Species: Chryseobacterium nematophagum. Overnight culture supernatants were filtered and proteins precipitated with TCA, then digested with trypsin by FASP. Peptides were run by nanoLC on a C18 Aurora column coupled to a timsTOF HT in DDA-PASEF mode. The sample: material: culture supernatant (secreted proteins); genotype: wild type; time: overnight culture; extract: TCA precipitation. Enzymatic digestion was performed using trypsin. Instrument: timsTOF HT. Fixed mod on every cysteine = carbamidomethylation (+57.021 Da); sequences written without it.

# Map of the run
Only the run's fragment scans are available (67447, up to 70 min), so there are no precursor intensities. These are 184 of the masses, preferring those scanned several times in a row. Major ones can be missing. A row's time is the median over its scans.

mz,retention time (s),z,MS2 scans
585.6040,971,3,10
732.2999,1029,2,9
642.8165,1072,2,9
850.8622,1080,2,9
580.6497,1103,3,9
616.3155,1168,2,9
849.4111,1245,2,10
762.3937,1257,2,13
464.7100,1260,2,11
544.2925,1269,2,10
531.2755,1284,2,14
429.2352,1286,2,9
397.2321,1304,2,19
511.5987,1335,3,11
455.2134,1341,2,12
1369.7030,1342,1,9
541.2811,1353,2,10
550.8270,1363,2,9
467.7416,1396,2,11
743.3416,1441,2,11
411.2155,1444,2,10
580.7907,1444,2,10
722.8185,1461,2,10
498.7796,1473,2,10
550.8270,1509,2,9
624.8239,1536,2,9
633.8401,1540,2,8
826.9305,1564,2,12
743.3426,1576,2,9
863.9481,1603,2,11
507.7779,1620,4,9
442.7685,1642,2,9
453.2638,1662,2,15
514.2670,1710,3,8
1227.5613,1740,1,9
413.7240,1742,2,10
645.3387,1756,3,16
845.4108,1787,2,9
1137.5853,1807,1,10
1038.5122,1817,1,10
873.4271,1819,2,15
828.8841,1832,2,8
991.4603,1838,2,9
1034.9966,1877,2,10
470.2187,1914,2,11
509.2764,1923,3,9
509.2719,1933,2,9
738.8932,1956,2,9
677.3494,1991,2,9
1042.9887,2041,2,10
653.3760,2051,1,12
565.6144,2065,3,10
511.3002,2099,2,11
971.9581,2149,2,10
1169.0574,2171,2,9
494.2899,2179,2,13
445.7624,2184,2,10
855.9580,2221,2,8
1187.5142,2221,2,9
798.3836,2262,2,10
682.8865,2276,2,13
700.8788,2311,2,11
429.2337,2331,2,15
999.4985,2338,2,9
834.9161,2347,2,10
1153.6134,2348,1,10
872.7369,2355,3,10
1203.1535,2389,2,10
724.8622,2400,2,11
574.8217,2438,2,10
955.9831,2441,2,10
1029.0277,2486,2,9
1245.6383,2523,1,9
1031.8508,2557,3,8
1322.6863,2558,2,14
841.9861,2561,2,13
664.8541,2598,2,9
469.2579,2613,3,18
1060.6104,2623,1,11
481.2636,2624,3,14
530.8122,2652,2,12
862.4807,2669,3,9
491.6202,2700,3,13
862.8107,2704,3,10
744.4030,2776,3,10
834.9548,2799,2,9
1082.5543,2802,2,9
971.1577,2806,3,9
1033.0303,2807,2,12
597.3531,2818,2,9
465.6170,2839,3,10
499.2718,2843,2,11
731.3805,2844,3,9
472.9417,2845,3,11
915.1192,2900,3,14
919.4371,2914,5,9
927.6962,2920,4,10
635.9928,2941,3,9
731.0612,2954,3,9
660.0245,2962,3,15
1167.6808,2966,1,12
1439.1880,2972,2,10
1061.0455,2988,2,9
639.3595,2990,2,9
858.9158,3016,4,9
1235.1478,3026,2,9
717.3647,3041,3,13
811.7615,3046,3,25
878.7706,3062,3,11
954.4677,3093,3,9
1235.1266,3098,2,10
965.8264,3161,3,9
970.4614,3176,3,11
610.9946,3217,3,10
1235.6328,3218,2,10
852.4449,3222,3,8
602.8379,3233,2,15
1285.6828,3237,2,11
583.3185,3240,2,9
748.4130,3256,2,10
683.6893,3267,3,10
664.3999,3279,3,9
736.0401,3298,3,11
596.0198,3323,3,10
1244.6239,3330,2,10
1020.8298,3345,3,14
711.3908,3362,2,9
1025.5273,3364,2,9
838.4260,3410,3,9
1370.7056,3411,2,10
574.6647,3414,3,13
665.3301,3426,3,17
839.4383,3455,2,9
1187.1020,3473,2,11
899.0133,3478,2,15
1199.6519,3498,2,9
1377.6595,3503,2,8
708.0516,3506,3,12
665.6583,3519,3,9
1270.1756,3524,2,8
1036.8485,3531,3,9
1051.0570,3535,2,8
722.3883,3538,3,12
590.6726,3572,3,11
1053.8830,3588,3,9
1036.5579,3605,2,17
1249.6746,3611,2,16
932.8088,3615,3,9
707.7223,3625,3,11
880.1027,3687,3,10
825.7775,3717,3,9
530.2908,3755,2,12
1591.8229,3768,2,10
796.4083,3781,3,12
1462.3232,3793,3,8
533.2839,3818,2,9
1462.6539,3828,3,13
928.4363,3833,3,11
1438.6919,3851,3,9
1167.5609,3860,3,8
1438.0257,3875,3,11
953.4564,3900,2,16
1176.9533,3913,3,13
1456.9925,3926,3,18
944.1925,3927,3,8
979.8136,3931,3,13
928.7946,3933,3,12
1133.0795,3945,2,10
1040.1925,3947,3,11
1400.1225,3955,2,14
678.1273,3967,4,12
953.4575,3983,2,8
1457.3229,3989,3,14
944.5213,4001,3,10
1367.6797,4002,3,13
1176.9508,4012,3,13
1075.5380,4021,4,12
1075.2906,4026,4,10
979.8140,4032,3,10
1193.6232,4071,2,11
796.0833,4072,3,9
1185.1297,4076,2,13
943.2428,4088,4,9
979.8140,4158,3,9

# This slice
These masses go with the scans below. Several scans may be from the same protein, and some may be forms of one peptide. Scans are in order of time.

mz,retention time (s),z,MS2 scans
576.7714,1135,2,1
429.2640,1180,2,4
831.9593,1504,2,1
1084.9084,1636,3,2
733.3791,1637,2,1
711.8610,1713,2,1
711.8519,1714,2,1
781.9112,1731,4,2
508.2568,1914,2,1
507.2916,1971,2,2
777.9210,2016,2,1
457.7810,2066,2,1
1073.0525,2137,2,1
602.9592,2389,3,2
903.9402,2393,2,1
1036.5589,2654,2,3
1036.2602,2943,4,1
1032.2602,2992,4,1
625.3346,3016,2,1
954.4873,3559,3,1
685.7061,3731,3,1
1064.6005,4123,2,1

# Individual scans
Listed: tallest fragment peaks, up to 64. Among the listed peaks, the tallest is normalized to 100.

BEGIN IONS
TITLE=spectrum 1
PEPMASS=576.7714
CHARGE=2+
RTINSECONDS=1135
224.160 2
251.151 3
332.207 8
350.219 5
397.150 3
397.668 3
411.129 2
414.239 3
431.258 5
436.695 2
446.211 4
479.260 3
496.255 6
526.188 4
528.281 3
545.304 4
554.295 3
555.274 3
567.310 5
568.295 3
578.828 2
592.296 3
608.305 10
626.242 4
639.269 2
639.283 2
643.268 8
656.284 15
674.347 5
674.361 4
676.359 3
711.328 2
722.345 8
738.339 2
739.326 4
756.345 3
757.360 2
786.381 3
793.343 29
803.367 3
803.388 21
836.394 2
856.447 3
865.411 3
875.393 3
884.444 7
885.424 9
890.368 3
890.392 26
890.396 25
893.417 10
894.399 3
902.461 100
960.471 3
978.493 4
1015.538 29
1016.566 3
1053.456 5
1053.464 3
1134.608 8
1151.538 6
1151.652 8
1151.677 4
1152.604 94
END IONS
Proposed peptide: VYPHCSYAR (99%)
Source protein: GNAT family N-acetyltransferase (D1632_04190, A0A3M7LGG5)
Ion assignments: 436.695 [y7-18^2] | 496.255 [y4] | 639.269 [b5-18] | 656.284 [y5] | 793.343 [y6] | 890.392 [y7] | 1053.456 [y8]
Likely also present: HIVEENNGIK/2 at m/z 576.81, with 251.151 [b2] | 350.219 [b3] | 479.260 [b4] | 545.304 [y5] | 608.305 [b5] | 674.347 [y6] | 722.345 [b6] | 803.388 [y7] | 836.394 [b7] | 893.417 [b8] | 902.461 [y8] | 1015.538 [y9]

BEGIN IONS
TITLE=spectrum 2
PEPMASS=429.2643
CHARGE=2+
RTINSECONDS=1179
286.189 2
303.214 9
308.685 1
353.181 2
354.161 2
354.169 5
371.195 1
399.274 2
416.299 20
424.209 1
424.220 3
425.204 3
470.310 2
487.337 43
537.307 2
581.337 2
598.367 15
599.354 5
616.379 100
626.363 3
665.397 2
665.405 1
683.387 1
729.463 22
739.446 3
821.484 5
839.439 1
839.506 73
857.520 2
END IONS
Proposed peptide: QIEALRK (99%)
Source protein: Recombinase family protein (D1632_12550, A0A3M7L8U4)
Ion assignments: 286.189 [y2-17] | 303.214 [y2] | 353.181 [b3-18] | 354.169 [b3-17] | 371.195 [b3] | 399.274 [y3-17] | 416.299 [y3] | 424.220 [b4-18] | 425.204 [b4-17] | 470.310 [y4-17] | 487.337 [y4] | 537.307 [b5-18] | 598.367 [y5-18] | 599.354 [y5-17] | 616.379 [y5] | 729.463 [y6] | 857.520 [precursor]

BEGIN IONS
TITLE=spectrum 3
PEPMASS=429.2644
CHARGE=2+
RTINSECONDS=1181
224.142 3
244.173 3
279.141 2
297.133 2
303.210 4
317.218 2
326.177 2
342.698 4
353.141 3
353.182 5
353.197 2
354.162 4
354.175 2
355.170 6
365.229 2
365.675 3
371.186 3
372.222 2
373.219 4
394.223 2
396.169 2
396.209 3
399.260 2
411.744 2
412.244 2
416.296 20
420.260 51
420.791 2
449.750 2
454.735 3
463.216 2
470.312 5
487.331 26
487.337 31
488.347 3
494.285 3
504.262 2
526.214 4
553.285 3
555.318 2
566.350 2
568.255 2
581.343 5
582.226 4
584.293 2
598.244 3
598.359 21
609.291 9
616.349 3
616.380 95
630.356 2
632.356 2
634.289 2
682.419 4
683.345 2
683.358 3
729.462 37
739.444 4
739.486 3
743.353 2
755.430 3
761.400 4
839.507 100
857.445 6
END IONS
The same precursor as scan 2 and at about the same time. Recurring here: scan 2's b3, y2, y3, y4, y5 and y6.
Proposed peptide: QIEALRK (95%)
Source protein: Recombinase family protein (D1632_12550, A0A3M7L8U4)
Ion assignments: 224.142 [b2-18] | 244.173 [y4^2] | 303.210 [y2] | 353.182 [b3-18] | 354.162 [b3-17] | 365.229 [y6^2] | 371.186 [b3] | 416.296 [y3] | 420.260 [precursor-18^2] | 470.312 [y4-17] | 487.337 [y4] | 555.318 [b5] | 598.359 [y5-18] | 616.380 [y5] | 729.462 [y6]

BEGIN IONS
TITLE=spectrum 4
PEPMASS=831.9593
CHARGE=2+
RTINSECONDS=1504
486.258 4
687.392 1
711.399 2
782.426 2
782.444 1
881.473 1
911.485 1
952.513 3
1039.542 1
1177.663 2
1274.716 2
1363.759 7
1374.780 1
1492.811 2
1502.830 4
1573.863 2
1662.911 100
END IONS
Proposed peptide: VAEPVKQEAPKPVEAA (99%)
Source protein: Dihydrolipoyllysine-residue succinyltransferase component of 2-oxoglutarate dehydrogenase complex (D1632_12020, A0A3M7L6J6)
Ion assignments: 486.258 [y5] | 687.392 [b13^2] | 711.399 [y7] | 782.426 [y15^2] | 782.444 [y8] | 881.473 [b8] | 911.485 [y9] | 952.513 [b9] | 1039.542 [y10] | 1177.663 [b11] | 1274.716 [b12] | 1363.759 [y13] | 1492.811 [y14] | 1502.830 [b14] | 1573.863 [b15] | 1662.911 [precursor]

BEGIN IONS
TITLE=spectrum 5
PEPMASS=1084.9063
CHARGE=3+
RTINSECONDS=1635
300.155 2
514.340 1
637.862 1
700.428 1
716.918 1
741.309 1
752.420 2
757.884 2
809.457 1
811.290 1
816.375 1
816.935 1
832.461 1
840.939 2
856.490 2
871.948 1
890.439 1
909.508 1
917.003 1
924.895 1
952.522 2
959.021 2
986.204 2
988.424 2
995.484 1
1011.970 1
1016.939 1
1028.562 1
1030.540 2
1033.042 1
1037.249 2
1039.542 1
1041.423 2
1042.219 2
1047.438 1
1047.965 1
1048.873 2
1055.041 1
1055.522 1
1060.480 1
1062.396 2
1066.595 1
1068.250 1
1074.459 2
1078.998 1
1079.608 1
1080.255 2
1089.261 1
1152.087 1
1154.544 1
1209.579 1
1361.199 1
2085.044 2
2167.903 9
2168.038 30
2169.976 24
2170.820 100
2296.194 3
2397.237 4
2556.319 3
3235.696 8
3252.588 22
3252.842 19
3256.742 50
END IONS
Proposed peptide: VAEPVKQEAPKPVEAASTQTYATGTPSPAAKK (90%)
Source protein: Dihydrolipoyllysine-residue succinyltransferase component of 2-oxoglutarate dehydrogenase complex (D1632_12020, A0A3M7L6J6)
Ion assignments: 300.155 [b3] | 514.340 [y5] | 637.862 [b12^2] | 752.420 [b7] | 856.490 [y9] | 917.003 [b18^2] | 952.522 [b9] | 1028.562 [y11] | 1361.199 [b27-18^2] | 2296.194 [b22] | 2397.237 [b23]

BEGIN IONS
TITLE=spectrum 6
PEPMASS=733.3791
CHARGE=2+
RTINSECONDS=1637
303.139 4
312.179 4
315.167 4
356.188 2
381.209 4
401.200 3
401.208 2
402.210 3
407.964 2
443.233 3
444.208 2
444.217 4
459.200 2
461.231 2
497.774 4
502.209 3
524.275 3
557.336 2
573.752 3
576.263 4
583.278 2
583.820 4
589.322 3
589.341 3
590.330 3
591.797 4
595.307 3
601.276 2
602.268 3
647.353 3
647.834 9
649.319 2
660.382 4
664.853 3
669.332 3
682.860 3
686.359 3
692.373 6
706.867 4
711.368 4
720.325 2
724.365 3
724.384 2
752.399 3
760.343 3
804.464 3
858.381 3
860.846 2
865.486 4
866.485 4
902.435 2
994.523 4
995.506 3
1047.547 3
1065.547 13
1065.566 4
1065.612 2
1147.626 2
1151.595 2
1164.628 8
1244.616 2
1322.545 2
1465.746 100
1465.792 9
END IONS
Proposed peptide: TAEVAELYKQQ[+0.9840]GK (65%) / TAEVAELYKQ[+0.9840]QGK (30%)
These differ only in where the modification sits.
Source protein: Adenylate kinase (adk, A0A3M7L7U9)
Ion assignments, assuming the first: 315.167 [y3-18] | 401.200 [b4] | 444.208 [y4-17] | 461.231 [y4] | 524.275 [y9-18^2] | 583.278 [b6-18] | 589.322 [y5] | 601.276 [b6] | 682.860 [y12^2] | 724.384 [precursor-18^2] | 752.399 [y6] | 865.486 [y7] | 866.485 [y7 iso1] | 994.523 [y8] | 1047.547 [y9-18] | 1065.566 [y9] | 1164.628 [y10] | 1244.616 [b11-18]

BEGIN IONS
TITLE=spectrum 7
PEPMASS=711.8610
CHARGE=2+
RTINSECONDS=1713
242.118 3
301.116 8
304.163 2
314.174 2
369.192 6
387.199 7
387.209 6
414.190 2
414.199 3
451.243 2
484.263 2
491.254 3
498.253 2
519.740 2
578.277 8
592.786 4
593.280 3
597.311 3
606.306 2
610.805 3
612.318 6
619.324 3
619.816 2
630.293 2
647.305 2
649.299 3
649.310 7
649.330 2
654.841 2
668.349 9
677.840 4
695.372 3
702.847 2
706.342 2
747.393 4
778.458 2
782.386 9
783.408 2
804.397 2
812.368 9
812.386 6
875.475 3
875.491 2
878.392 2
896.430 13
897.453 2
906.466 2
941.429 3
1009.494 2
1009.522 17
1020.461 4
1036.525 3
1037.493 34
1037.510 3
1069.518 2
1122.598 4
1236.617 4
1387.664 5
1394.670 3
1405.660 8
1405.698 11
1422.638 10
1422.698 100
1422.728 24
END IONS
Proposed peptide: NADIINNAVDAHR (99%)
Source protein: S-adenosylmethionine:tRNA ribosyltransferase-isomerase (queA, A0A3M7LDS9)
Ion assignments: 301.116 [b3] | 414.199 [b4] | 597.311 [y5] | 610.805 [y11-17^2] | 619.324 [y11^2] | 654.841 [y12^2] | 668.349 [y6] | 702.847 [precursor-18^2] | 782.386 [y7] | 896.430 [y8] | 1009.522 [y9] | 1122.598 [y10]

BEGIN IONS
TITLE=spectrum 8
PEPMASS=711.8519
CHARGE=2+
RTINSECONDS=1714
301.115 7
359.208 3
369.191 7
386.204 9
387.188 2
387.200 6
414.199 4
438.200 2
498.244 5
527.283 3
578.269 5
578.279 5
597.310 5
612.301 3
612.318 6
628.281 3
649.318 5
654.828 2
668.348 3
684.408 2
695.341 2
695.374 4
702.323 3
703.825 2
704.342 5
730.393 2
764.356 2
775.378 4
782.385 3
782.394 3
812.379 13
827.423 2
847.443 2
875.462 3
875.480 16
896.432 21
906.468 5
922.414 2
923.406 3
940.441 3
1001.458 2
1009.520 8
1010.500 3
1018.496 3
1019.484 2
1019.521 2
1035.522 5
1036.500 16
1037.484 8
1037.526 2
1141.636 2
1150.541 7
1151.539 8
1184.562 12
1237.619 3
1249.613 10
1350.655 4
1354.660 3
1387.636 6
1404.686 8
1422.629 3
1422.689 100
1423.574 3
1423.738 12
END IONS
The same precursor as scan 7 and at about the same time. The peaks in common include that scan's b3, b4, y5, y6, y7, y8, y9 and y12^2.
Proposed peptide: NADIINNAVDAHR (90%)
Source protein: S-adenosylmethionine:tRNA ribosyltransferase-isomerase (queA, A0A3M7LDS9)
Ion assignments: 301.115 [b3] | 386.204 [a4] | 414.199 [b4] | 498.244 [y4] | 527.283 [b5] | 597.310 [y5] | 654.828 [y12^2] | 668.348 [y6] | 782.394 [y7] | 896.432 [y8] | 1009.520 [y9] | 1237.619 [y11]

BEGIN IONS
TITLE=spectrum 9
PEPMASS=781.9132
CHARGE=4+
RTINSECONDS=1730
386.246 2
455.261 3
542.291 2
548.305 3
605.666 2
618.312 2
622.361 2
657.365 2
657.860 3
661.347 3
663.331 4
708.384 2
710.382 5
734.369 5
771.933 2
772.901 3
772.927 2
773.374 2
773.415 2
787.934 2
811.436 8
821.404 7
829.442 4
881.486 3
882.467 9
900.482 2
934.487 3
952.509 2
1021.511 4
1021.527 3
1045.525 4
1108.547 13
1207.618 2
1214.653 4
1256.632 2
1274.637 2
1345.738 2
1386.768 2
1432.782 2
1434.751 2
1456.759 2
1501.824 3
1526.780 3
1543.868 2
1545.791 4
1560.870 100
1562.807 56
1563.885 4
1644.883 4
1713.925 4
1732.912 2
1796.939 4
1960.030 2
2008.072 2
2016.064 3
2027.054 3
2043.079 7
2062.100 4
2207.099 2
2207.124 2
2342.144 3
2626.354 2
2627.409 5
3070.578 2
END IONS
Proposed peptide: VAEPVKQEAPKPVEAASTQTYATGTPSPAAK (60%)
Source protein: Dihydrolipoyllysine-residue succinyltransferase component of 2-oxoglutarate dehydrogenase complex (D1632_12020, A0A3M7L6J6), if the peptide is right
Ion assignments: 386.246 [y4] | 455.261 [y5-18] | 710.382 [y8-18] | 811.436 [y9-18] | 829.442 [y9] | 881.486 [b8] | 882.467 [y10-18] | 900.482 [y10] | 934.487 [b9-18] | 952.509 [b9] | 1045.525 [y11-18] | 1274.637 [y13-18] | 1644.883 [b16] | 1713.925 [b17-18] | 2062.100 [b20] | 2207.124 [b21-18]
Likely also present: AGLNVSSISADDTKGK/2 at m/z 781.91, with 548.305 [y5] | 663.331 [y6] | 734.369 [y7] | 821.404 [y8] | 1021.527 [y10] | 1108.547 [y11] | 1207.618 [y12] | 1434.751 [y14]

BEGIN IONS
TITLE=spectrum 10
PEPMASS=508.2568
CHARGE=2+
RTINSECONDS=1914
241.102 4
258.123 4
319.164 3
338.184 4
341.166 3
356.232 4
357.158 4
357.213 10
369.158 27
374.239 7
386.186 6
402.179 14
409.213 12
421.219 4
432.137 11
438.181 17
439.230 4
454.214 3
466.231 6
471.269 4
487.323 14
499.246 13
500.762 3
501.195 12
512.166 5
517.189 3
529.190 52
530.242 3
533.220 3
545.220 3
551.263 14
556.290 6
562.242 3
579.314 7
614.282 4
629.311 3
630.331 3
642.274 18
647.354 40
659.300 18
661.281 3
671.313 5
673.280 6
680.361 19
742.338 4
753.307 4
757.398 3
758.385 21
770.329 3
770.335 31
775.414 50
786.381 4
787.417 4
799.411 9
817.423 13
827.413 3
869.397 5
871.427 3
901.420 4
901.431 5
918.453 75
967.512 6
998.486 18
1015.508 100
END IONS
Proposed peptide: no reliable match

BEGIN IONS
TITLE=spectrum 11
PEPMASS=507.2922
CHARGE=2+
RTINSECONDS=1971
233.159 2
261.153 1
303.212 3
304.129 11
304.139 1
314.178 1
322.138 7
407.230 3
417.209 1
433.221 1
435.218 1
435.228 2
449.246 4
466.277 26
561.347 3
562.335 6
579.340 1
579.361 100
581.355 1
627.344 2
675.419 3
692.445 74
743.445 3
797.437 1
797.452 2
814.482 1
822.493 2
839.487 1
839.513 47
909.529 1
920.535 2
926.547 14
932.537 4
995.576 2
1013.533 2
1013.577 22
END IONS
Proposed peptide: ISSFIYKR (60%)
Source protein: Peptide O-xylosyltransferase (D1631_14185, A0A3M7TI78), if the peptide is right
Ion assignments: 303.212 [y2] | 304.129 [internal-SSF-18] | 322.138 [internal-SSF] | 407.230 [y6^2] | 417.209 [b4-18] | 435.228 [b4] | 449.246 [y3-17] | 466.277 [y3] | 561.347 [y4-18] | 562.335 [y4-17] | 579.361 [y4] | 1013.577 [precursor]

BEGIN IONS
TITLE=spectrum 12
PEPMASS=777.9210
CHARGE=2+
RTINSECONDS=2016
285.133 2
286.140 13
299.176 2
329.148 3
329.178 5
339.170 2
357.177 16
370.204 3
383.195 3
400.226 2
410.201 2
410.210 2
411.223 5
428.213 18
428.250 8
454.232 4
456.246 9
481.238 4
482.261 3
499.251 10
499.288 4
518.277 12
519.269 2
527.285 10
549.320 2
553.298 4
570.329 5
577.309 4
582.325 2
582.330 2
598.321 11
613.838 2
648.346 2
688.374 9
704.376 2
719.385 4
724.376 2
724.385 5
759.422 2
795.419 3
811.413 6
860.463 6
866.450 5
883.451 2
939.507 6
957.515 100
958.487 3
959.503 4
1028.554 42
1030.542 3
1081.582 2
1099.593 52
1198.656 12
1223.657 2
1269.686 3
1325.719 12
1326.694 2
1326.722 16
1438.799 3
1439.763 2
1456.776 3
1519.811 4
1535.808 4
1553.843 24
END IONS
Proposed peptide: VEGAVAAPTAGLHFSK (99%)
Source protein: S-adenosylmethionine:tRNA ribosyltransferase-isomerase (queA, A0A3M7LDS9)
Ion assignments: 285.133 [internal-HF] | 286.140 [b3] | 339.170 [b4-18] | 357.177 [b4] | 428.250 [a5] | 456.246 [b5] | 499.288 [a6] | 518.277 [y4] | 527.285 [b6] | 570.329 [a7] | 577.309 [internal-PTAGLH] | 598.321 [b7] | 688.374 [y6] | 719.385 [y15-18^2] | 759.422 [y7] | 860.463 [y8] | 939.507 [y9-18] | 957.515 [y9] | 1028.554 [y10] | 1081.582 [y11-18] | 1099.593 [y11] | 1198.656 [y12] | 1269.686 [y13] | 1326.722 [y14]

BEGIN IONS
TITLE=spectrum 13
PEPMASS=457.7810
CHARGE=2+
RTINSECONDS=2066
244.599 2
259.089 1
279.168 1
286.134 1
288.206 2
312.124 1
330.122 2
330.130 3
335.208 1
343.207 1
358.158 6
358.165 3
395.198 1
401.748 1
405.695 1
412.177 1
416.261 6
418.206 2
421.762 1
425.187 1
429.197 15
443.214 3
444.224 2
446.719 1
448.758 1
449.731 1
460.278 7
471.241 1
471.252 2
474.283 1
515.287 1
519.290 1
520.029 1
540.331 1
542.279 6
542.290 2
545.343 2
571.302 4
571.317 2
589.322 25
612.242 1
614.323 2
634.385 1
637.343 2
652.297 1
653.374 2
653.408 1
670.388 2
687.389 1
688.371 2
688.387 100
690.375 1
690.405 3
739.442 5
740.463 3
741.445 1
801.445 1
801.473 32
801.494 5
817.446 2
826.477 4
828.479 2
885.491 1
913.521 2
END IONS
Proposed peptide: LLVEEAIK (85%)
Source protein: GNAT family N-acetyltransferase (D1632_04190, A0A3M7LGG5)
Ion assignments: 330.130 [internal-EEA] | 358.158 [internal-VEE] | 429.197 [internal-VEEA] | 443.214 [internal-EEAI] | 460.278 [y4] | 471.241 [internal-LVEE] | 571.302 [y5-18] | 589.322 [y5] | 637.343 [b6-18] | 670.388 [y6-18] | 688.387 [y6] | 801.473 [y7]

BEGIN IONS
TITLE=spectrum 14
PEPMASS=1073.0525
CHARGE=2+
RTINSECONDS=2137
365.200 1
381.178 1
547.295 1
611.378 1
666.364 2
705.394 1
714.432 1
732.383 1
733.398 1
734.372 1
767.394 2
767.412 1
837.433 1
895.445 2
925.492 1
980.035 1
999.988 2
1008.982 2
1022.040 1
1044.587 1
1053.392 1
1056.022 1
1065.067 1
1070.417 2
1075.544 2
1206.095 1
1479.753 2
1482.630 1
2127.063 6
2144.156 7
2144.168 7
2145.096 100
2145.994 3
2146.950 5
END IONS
Proposed peptide: unidentified

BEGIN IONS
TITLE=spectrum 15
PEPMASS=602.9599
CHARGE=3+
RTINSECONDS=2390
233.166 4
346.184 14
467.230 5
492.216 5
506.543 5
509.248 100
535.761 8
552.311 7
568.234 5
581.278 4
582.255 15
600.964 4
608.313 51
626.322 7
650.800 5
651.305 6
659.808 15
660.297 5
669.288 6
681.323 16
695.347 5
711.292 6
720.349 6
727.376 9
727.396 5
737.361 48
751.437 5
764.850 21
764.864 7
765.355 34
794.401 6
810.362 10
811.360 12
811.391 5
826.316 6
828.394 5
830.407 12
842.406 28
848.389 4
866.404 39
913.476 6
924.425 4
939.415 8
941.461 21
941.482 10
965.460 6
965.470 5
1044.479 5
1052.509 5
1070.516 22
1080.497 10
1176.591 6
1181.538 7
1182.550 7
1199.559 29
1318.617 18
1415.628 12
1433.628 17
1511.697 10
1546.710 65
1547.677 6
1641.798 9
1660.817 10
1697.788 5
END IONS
Proposed peptide: FIIDHTDVEEVYNGR (99%)
Source protein: N-acetyltransferase (D1632_15320, A0A3M7LAT5)
Ion assignments: 233.166 [a2] | 346.184 [y3] | 492.216 [y4-17] | 509.248 [y4] | 535.761 [b9^2] | 608.313 [y5] | 626.322 [b5] | 650.800 [y11-18^2] | 651.305 [y11-18^2 iso1] | 659.808 [y11^2] | 727.376 [b6] | 737.361 [y6] | 764.850 [y13-18^2] | 765.355 [y13-17^2] | 830.407 [y14^2] | 842.406 [b7] | 848.389 [y7-18] | 866.404 [y7] | 913.476 [a8] | 941.482 [b8] | 965.470 [y8] | 1052.509 [b9-18] | 1070.516 [b9] | 1080.497 [y9] | 1181.538 [y10] | 1182.550 [y10 iso1] | 1199.559 [b10] | 1318.617 [y11] | 1415.628 [y12-18] | 1433.628 [y12] | 1546.710 [y13] | 1641.798 [y14-18]

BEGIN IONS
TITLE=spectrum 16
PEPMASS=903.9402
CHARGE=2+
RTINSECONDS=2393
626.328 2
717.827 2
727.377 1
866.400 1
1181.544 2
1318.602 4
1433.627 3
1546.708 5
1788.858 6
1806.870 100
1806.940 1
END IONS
The same neutral mass as scan 15, in a different charge state and at about the same time. The peaks in common include that scan's b5, b6, y7, y10, y11, y12 and y13.
Proposed peptide: FIIDHTDVEEVYNGR (90%)
Source protein: N-acetyltransferase (D1632_15320, A0A3M7LAT5)
Ion assignments: 626.328 [b5] | 727.377 [b6] | 866.400 [y7] | 1181.544 [y10] | 1318.602 [y11] | 1433.627 [y12] | 1546.708 [y13] | 1806.870 [precursor]

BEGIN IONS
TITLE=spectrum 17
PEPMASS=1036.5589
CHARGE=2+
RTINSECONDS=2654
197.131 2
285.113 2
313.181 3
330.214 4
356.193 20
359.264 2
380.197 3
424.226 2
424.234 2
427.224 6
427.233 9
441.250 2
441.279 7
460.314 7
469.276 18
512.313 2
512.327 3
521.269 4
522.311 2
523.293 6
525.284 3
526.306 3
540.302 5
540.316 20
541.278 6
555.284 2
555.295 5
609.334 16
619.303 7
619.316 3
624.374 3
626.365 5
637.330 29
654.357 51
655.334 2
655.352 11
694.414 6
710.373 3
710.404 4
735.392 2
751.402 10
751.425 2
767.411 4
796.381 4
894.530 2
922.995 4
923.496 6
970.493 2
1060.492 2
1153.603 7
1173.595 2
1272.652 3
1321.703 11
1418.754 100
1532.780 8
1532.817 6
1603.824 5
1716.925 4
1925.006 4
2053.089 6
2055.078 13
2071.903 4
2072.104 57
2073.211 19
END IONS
Proposed peptide: unidentified

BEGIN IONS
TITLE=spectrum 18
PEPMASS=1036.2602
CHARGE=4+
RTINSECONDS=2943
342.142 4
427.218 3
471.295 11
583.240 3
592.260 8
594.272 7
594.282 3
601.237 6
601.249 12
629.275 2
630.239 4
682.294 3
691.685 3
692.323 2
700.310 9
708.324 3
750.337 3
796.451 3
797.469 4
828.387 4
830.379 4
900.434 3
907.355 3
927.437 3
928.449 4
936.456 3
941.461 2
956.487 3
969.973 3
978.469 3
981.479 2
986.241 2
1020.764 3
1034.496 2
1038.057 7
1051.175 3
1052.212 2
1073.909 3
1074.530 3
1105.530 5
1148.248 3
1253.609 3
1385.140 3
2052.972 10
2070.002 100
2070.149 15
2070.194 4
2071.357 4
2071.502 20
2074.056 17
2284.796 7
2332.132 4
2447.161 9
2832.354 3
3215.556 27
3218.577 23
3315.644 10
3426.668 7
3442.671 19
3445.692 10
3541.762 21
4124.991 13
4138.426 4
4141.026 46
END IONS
Proposed peptide: AEEGDVVQVGQVVCLIDM[+15.9949]DAAKPEGSSSSVAEAPKQEAPK (60%)
Source protein: Dihydrolipoyllysine-residue succinyltransferase component of 2-oxoglutarate dehydrogenase complex (D1632_12020, A0A3M7L6J6), if the peptide is right
Ion assignments: 427.218 [y4-17] | 583.240 [b6-18] | 601.249 [b6] | 682.294 [b7-18] | 700.310 [b7] | 828.387 [b8] | 927.437 [b9] | 986.241 [y38^4] | 1105.530 [y32^3] | 1148.248 [y33^3] | 2071.502 [precursor^2] | 2832.354 [y27] | 3215.556 [y31] | 3442.671 [y33] | 3541.762 [y34]

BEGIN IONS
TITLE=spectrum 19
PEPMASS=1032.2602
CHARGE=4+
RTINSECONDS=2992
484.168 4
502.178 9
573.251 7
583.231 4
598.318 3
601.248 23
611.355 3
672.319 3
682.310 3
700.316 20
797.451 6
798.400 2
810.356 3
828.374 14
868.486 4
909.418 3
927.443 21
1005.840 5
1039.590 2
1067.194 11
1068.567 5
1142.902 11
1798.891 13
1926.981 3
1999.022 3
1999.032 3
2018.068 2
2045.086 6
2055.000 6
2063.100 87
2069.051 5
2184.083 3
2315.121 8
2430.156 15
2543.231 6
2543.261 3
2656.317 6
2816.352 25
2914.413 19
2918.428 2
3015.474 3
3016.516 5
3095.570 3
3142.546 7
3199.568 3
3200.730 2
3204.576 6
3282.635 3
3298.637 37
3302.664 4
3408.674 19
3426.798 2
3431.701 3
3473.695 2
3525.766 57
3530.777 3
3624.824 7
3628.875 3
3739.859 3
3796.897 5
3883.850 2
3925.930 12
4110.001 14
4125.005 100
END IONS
Proposed peptide: AEEGDVVQVGQVVCLIDMDAAKPEGSSSSVAEAPKQEAPK (99%)
Source protein: Dihydrolipoyllysine-residue succinyltransferase component of 2-oxoglutarate dehydrogenase complex (D1632_12020, A0A3M7L6J6)
Ion assignments: 484.168 [b5-18] | 502.178 [b5] | 573.251 [a6] | 583.231 [b6-18] | 601.248 [b6] | 672.319 [a7] | 682.310 [b7-18] | 700.316 [b7] | 797.451 [y7] | 828.374 [b8] | 868.486 [y8] | 927.443 [b9] | 1067.194 [y31^3] | 1068.567 [y10] | 1142.902 [y33^3] | 1798.891 [y18] | 1926.981 [y19] | 2069.051 [y21] | 2184.083 [y22] | 2315.121 [y23] | 2430.156 [y24] | 2543.231 [y25] | 2656.317 [y26] | 2816.352 [y27] | 3142.546 [y30] | 3199.568 [y31] | 3298.637 [y32] | 3408.674 [y33-18] | 3525.766 [y34] | 3624.824 [y35] | 3739.859 [y36] | 3796.897 [y37] | 3925.930 [y38]

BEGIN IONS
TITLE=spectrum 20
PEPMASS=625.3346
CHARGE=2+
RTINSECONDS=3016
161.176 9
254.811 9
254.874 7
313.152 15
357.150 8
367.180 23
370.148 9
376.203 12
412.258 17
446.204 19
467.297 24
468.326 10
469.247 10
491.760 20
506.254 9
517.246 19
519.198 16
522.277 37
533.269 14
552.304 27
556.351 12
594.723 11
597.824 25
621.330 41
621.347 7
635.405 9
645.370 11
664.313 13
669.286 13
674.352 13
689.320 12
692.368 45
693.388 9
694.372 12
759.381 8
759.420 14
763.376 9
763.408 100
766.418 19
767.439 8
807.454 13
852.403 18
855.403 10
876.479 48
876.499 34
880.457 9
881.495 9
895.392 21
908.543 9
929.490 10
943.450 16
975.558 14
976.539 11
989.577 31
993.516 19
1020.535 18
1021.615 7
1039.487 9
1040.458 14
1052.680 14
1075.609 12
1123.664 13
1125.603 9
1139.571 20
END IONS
Proposed peptide: EMLIAAVEFAR (99%)
Source protein: N-acetyltransferase (D1632_15320, A0A3M7LAT5)
Ion assignments: 376.203 [y3-17] | 469.247 [b4-18] | 522.277 [y4] | 552.304 [y10-17^2] | 621.330 [y5] | 674.352 [y6-18] | 692.368 [y6] | 763.408 [y7] | 876.499 [y8] | 989.577 [y9]

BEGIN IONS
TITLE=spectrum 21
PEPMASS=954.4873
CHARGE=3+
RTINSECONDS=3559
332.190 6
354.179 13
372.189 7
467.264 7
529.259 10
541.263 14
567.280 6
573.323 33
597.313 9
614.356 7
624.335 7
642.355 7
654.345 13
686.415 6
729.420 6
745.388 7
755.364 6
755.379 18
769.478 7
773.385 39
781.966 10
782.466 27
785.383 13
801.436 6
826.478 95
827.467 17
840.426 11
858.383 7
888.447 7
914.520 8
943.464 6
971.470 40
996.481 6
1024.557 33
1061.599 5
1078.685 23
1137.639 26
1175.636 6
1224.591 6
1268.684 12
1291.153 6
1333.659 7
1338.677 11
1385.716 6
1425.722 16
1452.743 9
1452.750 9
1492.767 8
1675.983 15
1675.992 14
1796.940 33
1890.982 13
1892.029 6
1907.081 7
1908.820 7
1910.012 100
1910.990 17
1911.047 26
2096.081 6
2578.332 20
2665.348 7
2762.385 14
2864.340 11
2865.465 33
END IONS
Proposed peptide: VPSPGESITEVEIATWLVKDGDYVEK (60%)
Source protein: Dihydrolipoyllysine-residue succinyltransferase component of 2-oxoglutarate dehydrogenase complex (D1632_12020, A0A3M7L6J6), if the peptide is right
Ion assignments: 567.280 [b6] | 1338.677 [b13] | 1452.743 [y12] | 1492.767 [b15-18] | 1890.982 [b18-18] | 2578.332 [y23] | 2665.348 [y24] | 2762.385 [y25]
Likely also present: GINSISYNFLNLPSEIK/2 at m/z 955.01, with 372.189 [b4] | 573.323 [y5] | 686.415 [y6] | 996.481 [b9]

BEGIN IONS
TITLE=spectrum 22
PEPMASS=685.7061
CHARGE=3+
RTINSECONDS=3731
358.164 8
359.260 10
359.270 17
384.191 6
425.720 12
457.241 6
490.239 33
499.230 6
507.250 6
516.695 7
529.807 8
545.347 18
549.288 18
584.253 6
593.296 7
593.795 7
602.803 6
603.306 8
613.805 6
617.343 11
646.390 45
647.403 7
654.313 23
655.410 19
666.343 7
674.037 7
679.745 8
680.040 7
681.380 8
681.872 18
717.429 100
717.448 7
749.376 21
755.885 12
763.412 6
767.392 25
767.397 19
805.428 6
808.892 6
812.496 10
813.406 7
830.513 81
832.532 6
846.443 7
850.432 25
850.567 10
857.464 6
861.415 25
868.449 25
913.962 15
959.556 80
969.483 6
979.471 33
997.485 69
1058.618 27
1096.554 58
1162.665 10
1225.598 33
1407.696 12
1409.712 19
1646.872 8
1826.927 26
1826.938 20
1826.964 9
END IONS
Proposed peptide: VPSPGESITEVEIATWLVK (98%)
Source protein: Dihydrolipoyllysine-residue succinyltransferase component of 2-oxoglutarate dehydrogenase complex (D1632_12020, A0A3M7L6J6)
Ion assignments: 359.270 [y3] | 529.807 [y9^2] | 545.347 [y4] | 646.390 [y5] | 654.313 [b7] | 680.040 [precursor-17^3] | 717.429 [y6] | 749.376 [b8-18] | 767.392 [b8] | 812.496 [y7-18] | 830.513 [y7] | 850.432 [b9-18] | 868.449 [b9] | 959.556 [y8] | 969.483 [a10] | 979.471 [b10-18] | 997.485 [b10] | 1058.618 [y9] | 1096.554 [b11] | 1225.598 [b12] | 1409.712 [b14]

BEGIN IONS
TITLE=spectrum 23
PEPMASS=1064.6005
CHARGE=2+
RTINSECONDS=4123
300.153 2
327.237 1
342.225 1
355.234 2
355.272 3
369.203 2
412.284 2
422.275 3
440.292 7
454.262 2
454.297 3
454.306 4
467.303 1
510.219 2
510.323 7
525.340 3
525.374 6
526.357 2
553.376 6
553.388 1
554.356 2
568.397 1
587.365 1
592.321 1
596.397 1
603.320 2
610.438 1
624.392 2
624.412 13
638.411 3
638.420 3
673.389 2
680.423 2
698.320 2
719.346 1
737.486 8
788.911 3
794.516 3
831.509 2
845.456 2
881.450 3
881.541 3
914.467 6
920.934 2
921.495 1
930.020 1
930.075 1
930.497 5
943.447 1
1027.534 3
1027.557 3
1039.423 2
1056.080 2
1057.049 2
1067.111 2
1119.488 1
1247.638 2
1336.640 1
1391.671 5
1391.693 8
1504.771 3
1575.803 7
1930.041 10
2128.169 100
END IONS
Proposed peptide: VVALGIAIGSGYLFETDFKK (99%)
Source protein: Ketol-acid reductoisomerase (ilvC, A0A3M7TIE6)
Ion assignments: 355.234 [internal-ALGI] | 422.275 [y3] | 440.292 [b5] | 553.376 [b6] | 624.412 [b7] | 737.486 [b8] | 794.516 [b9] | 881.541 [b10] | 914.467 [y7] | 921.495 [y17-17^2] | 930.020 [y17^2] | 1027.557 [y8] | 1056.080 [precursor-17^2] | 1247.638 [y10] | 1391.693 [y12] | 1504.771 [y13] | 1575.803 [y14] | 1930.041 [y18] | 2128.169 [precursor]

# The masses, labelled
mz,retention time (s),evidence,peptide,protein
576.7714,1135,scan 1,VYPHCSYAR,GNAT family N-acetyltransferase (A0A3M7LGG5)
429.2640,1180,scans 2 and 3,QIEALRK,Recombinase family protein (A0A3M7L8U4)
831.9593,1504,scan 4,VAEPVKQEAPKPVEAA,Dihydrolipoyllysine-residue succinyltransferase component of 2-oxoglutarate dehydrogenase complex (A0A3M7L6J6)
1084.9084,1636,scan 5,VAEPVKQEAPKPVEAASTQTYATGTPSPAAKK,Dihydrolipoyllysine-residue succinyltransferase component of 2-oxoglutarate dehydrogenase complex (A0A3M7L6J6)
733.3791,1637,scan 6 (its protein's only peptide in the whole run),TAEVAELYKQQ[+0.9840]GK (site uncertain),adk (rests on one peptide)
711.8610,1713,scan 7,NADIINNAVDAHR,queA
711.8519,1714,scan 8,NADIINNAVDAHR,queA
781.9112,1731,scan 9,VAEPVKQEAPKPVEAASTQTYATGTPSPAAK (uncertain),"Dihydrolipoyllysine-residue succinyltransferase component of 2-oxoglutarate dehydrogenase complex (A0A3M7L6J6), if the peptide is right"
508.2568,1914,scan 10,unknown,-
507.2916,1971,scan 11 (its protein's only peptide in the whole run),ISSFIYKR (uncertain),"Peptide O-xylosyltransferase (A0A3M7TI78), if the peptide is right (rests on one peptide)"
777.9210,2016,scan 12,VEGAVAAPTAGLHFSK,queA
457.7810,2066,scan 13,LLVEEAIK,GNAT family N-acetyltransferase (A0A3M7LGG5)
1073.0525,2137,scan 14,unknown,-
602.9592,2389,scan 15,FIIDHTDVEEVYNGR,N-acetyltransferase (A0A3M7LAT5)
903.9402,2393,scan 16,FIIDHTDVEEVYNGR,N-acetyltransferase (A0A3M7LAT5)
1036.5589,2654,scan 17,unknown,-
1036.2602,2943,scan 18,AEEGDVVQVGQVVCLIDM[+15.9949]DAAKPEGSSSSVAEAPKQEAPK (uncertain),"Dihydrolipoyllysine-residue succinyltransferase component of 2-oxoglutarate dehydrogenase complex (A0A3M7L6J6), if the peptide is right"
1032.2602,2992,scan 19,AEEGDVVQVGQVVCLIDMDAAKPEGSSSSVAEAPKQEAPK,Dihydrolipoyllysine-residue succinyltransferase component of 2-oxoglutarate dehydrogenase complex (A0A3M7L6J6)
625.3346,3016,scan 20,EMLIAAVEFAR,N-acetyltransferase (A0A3M7LAT5)
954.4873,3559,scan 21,VPSPGESITEVEIATWLVKDGDYVEK (uncertain),"Dihydrolipoyllysine-residue succinyltransferase component of 2-oxoglutarate dehydrogenase complex (A0A3M7L6J6), if the peptide is right"
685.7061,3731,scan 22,VPSPGESITEVEIATWLVK,Dihydrolipoyllysine-residue succinyltransferase component of 2-oxoglutarate dehydrogenase complex (A0A3M7L6J6)
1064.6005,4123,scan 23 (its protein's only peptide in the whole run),VVALGIAIGSGYLFETDFKK,ilvC (rests on one peptide)

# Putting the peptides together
- Scans 1 and 13: 2 peptides of GNAT family N-acetyltransferase (D1632_04190, A0A3M7LGG5). These scans cover residues 56-63 and 72-80 of its 96 residues.
- Scans 4, 5, 19 and 22: 4 peptides of Dihydrolipoyllysine-residue succinyltransferase component of 2-oxoglutarate dehydrogenase complex (D1632_12020, A0A3M7L6J6). These scans cover residues 8-26 and 61-132 of its 416 residues. Scans 9, 18 and 21 may belong here too.
- Scans 7, 8 and 12: 2 peptides of S-adenosylmethionine:tRNA ribosyltransferase-isomerase (queA, A0A3M7LDS9). These scans cover residues 179-194 and 243-255 of its 349 residues.
- Scans 15, 16 and 20: 2 peptides of N-acetyltransferase (D1632_15320, A0A3M7LAT5). These scans cover residues 36-50 and 55-65 of its 93 residues.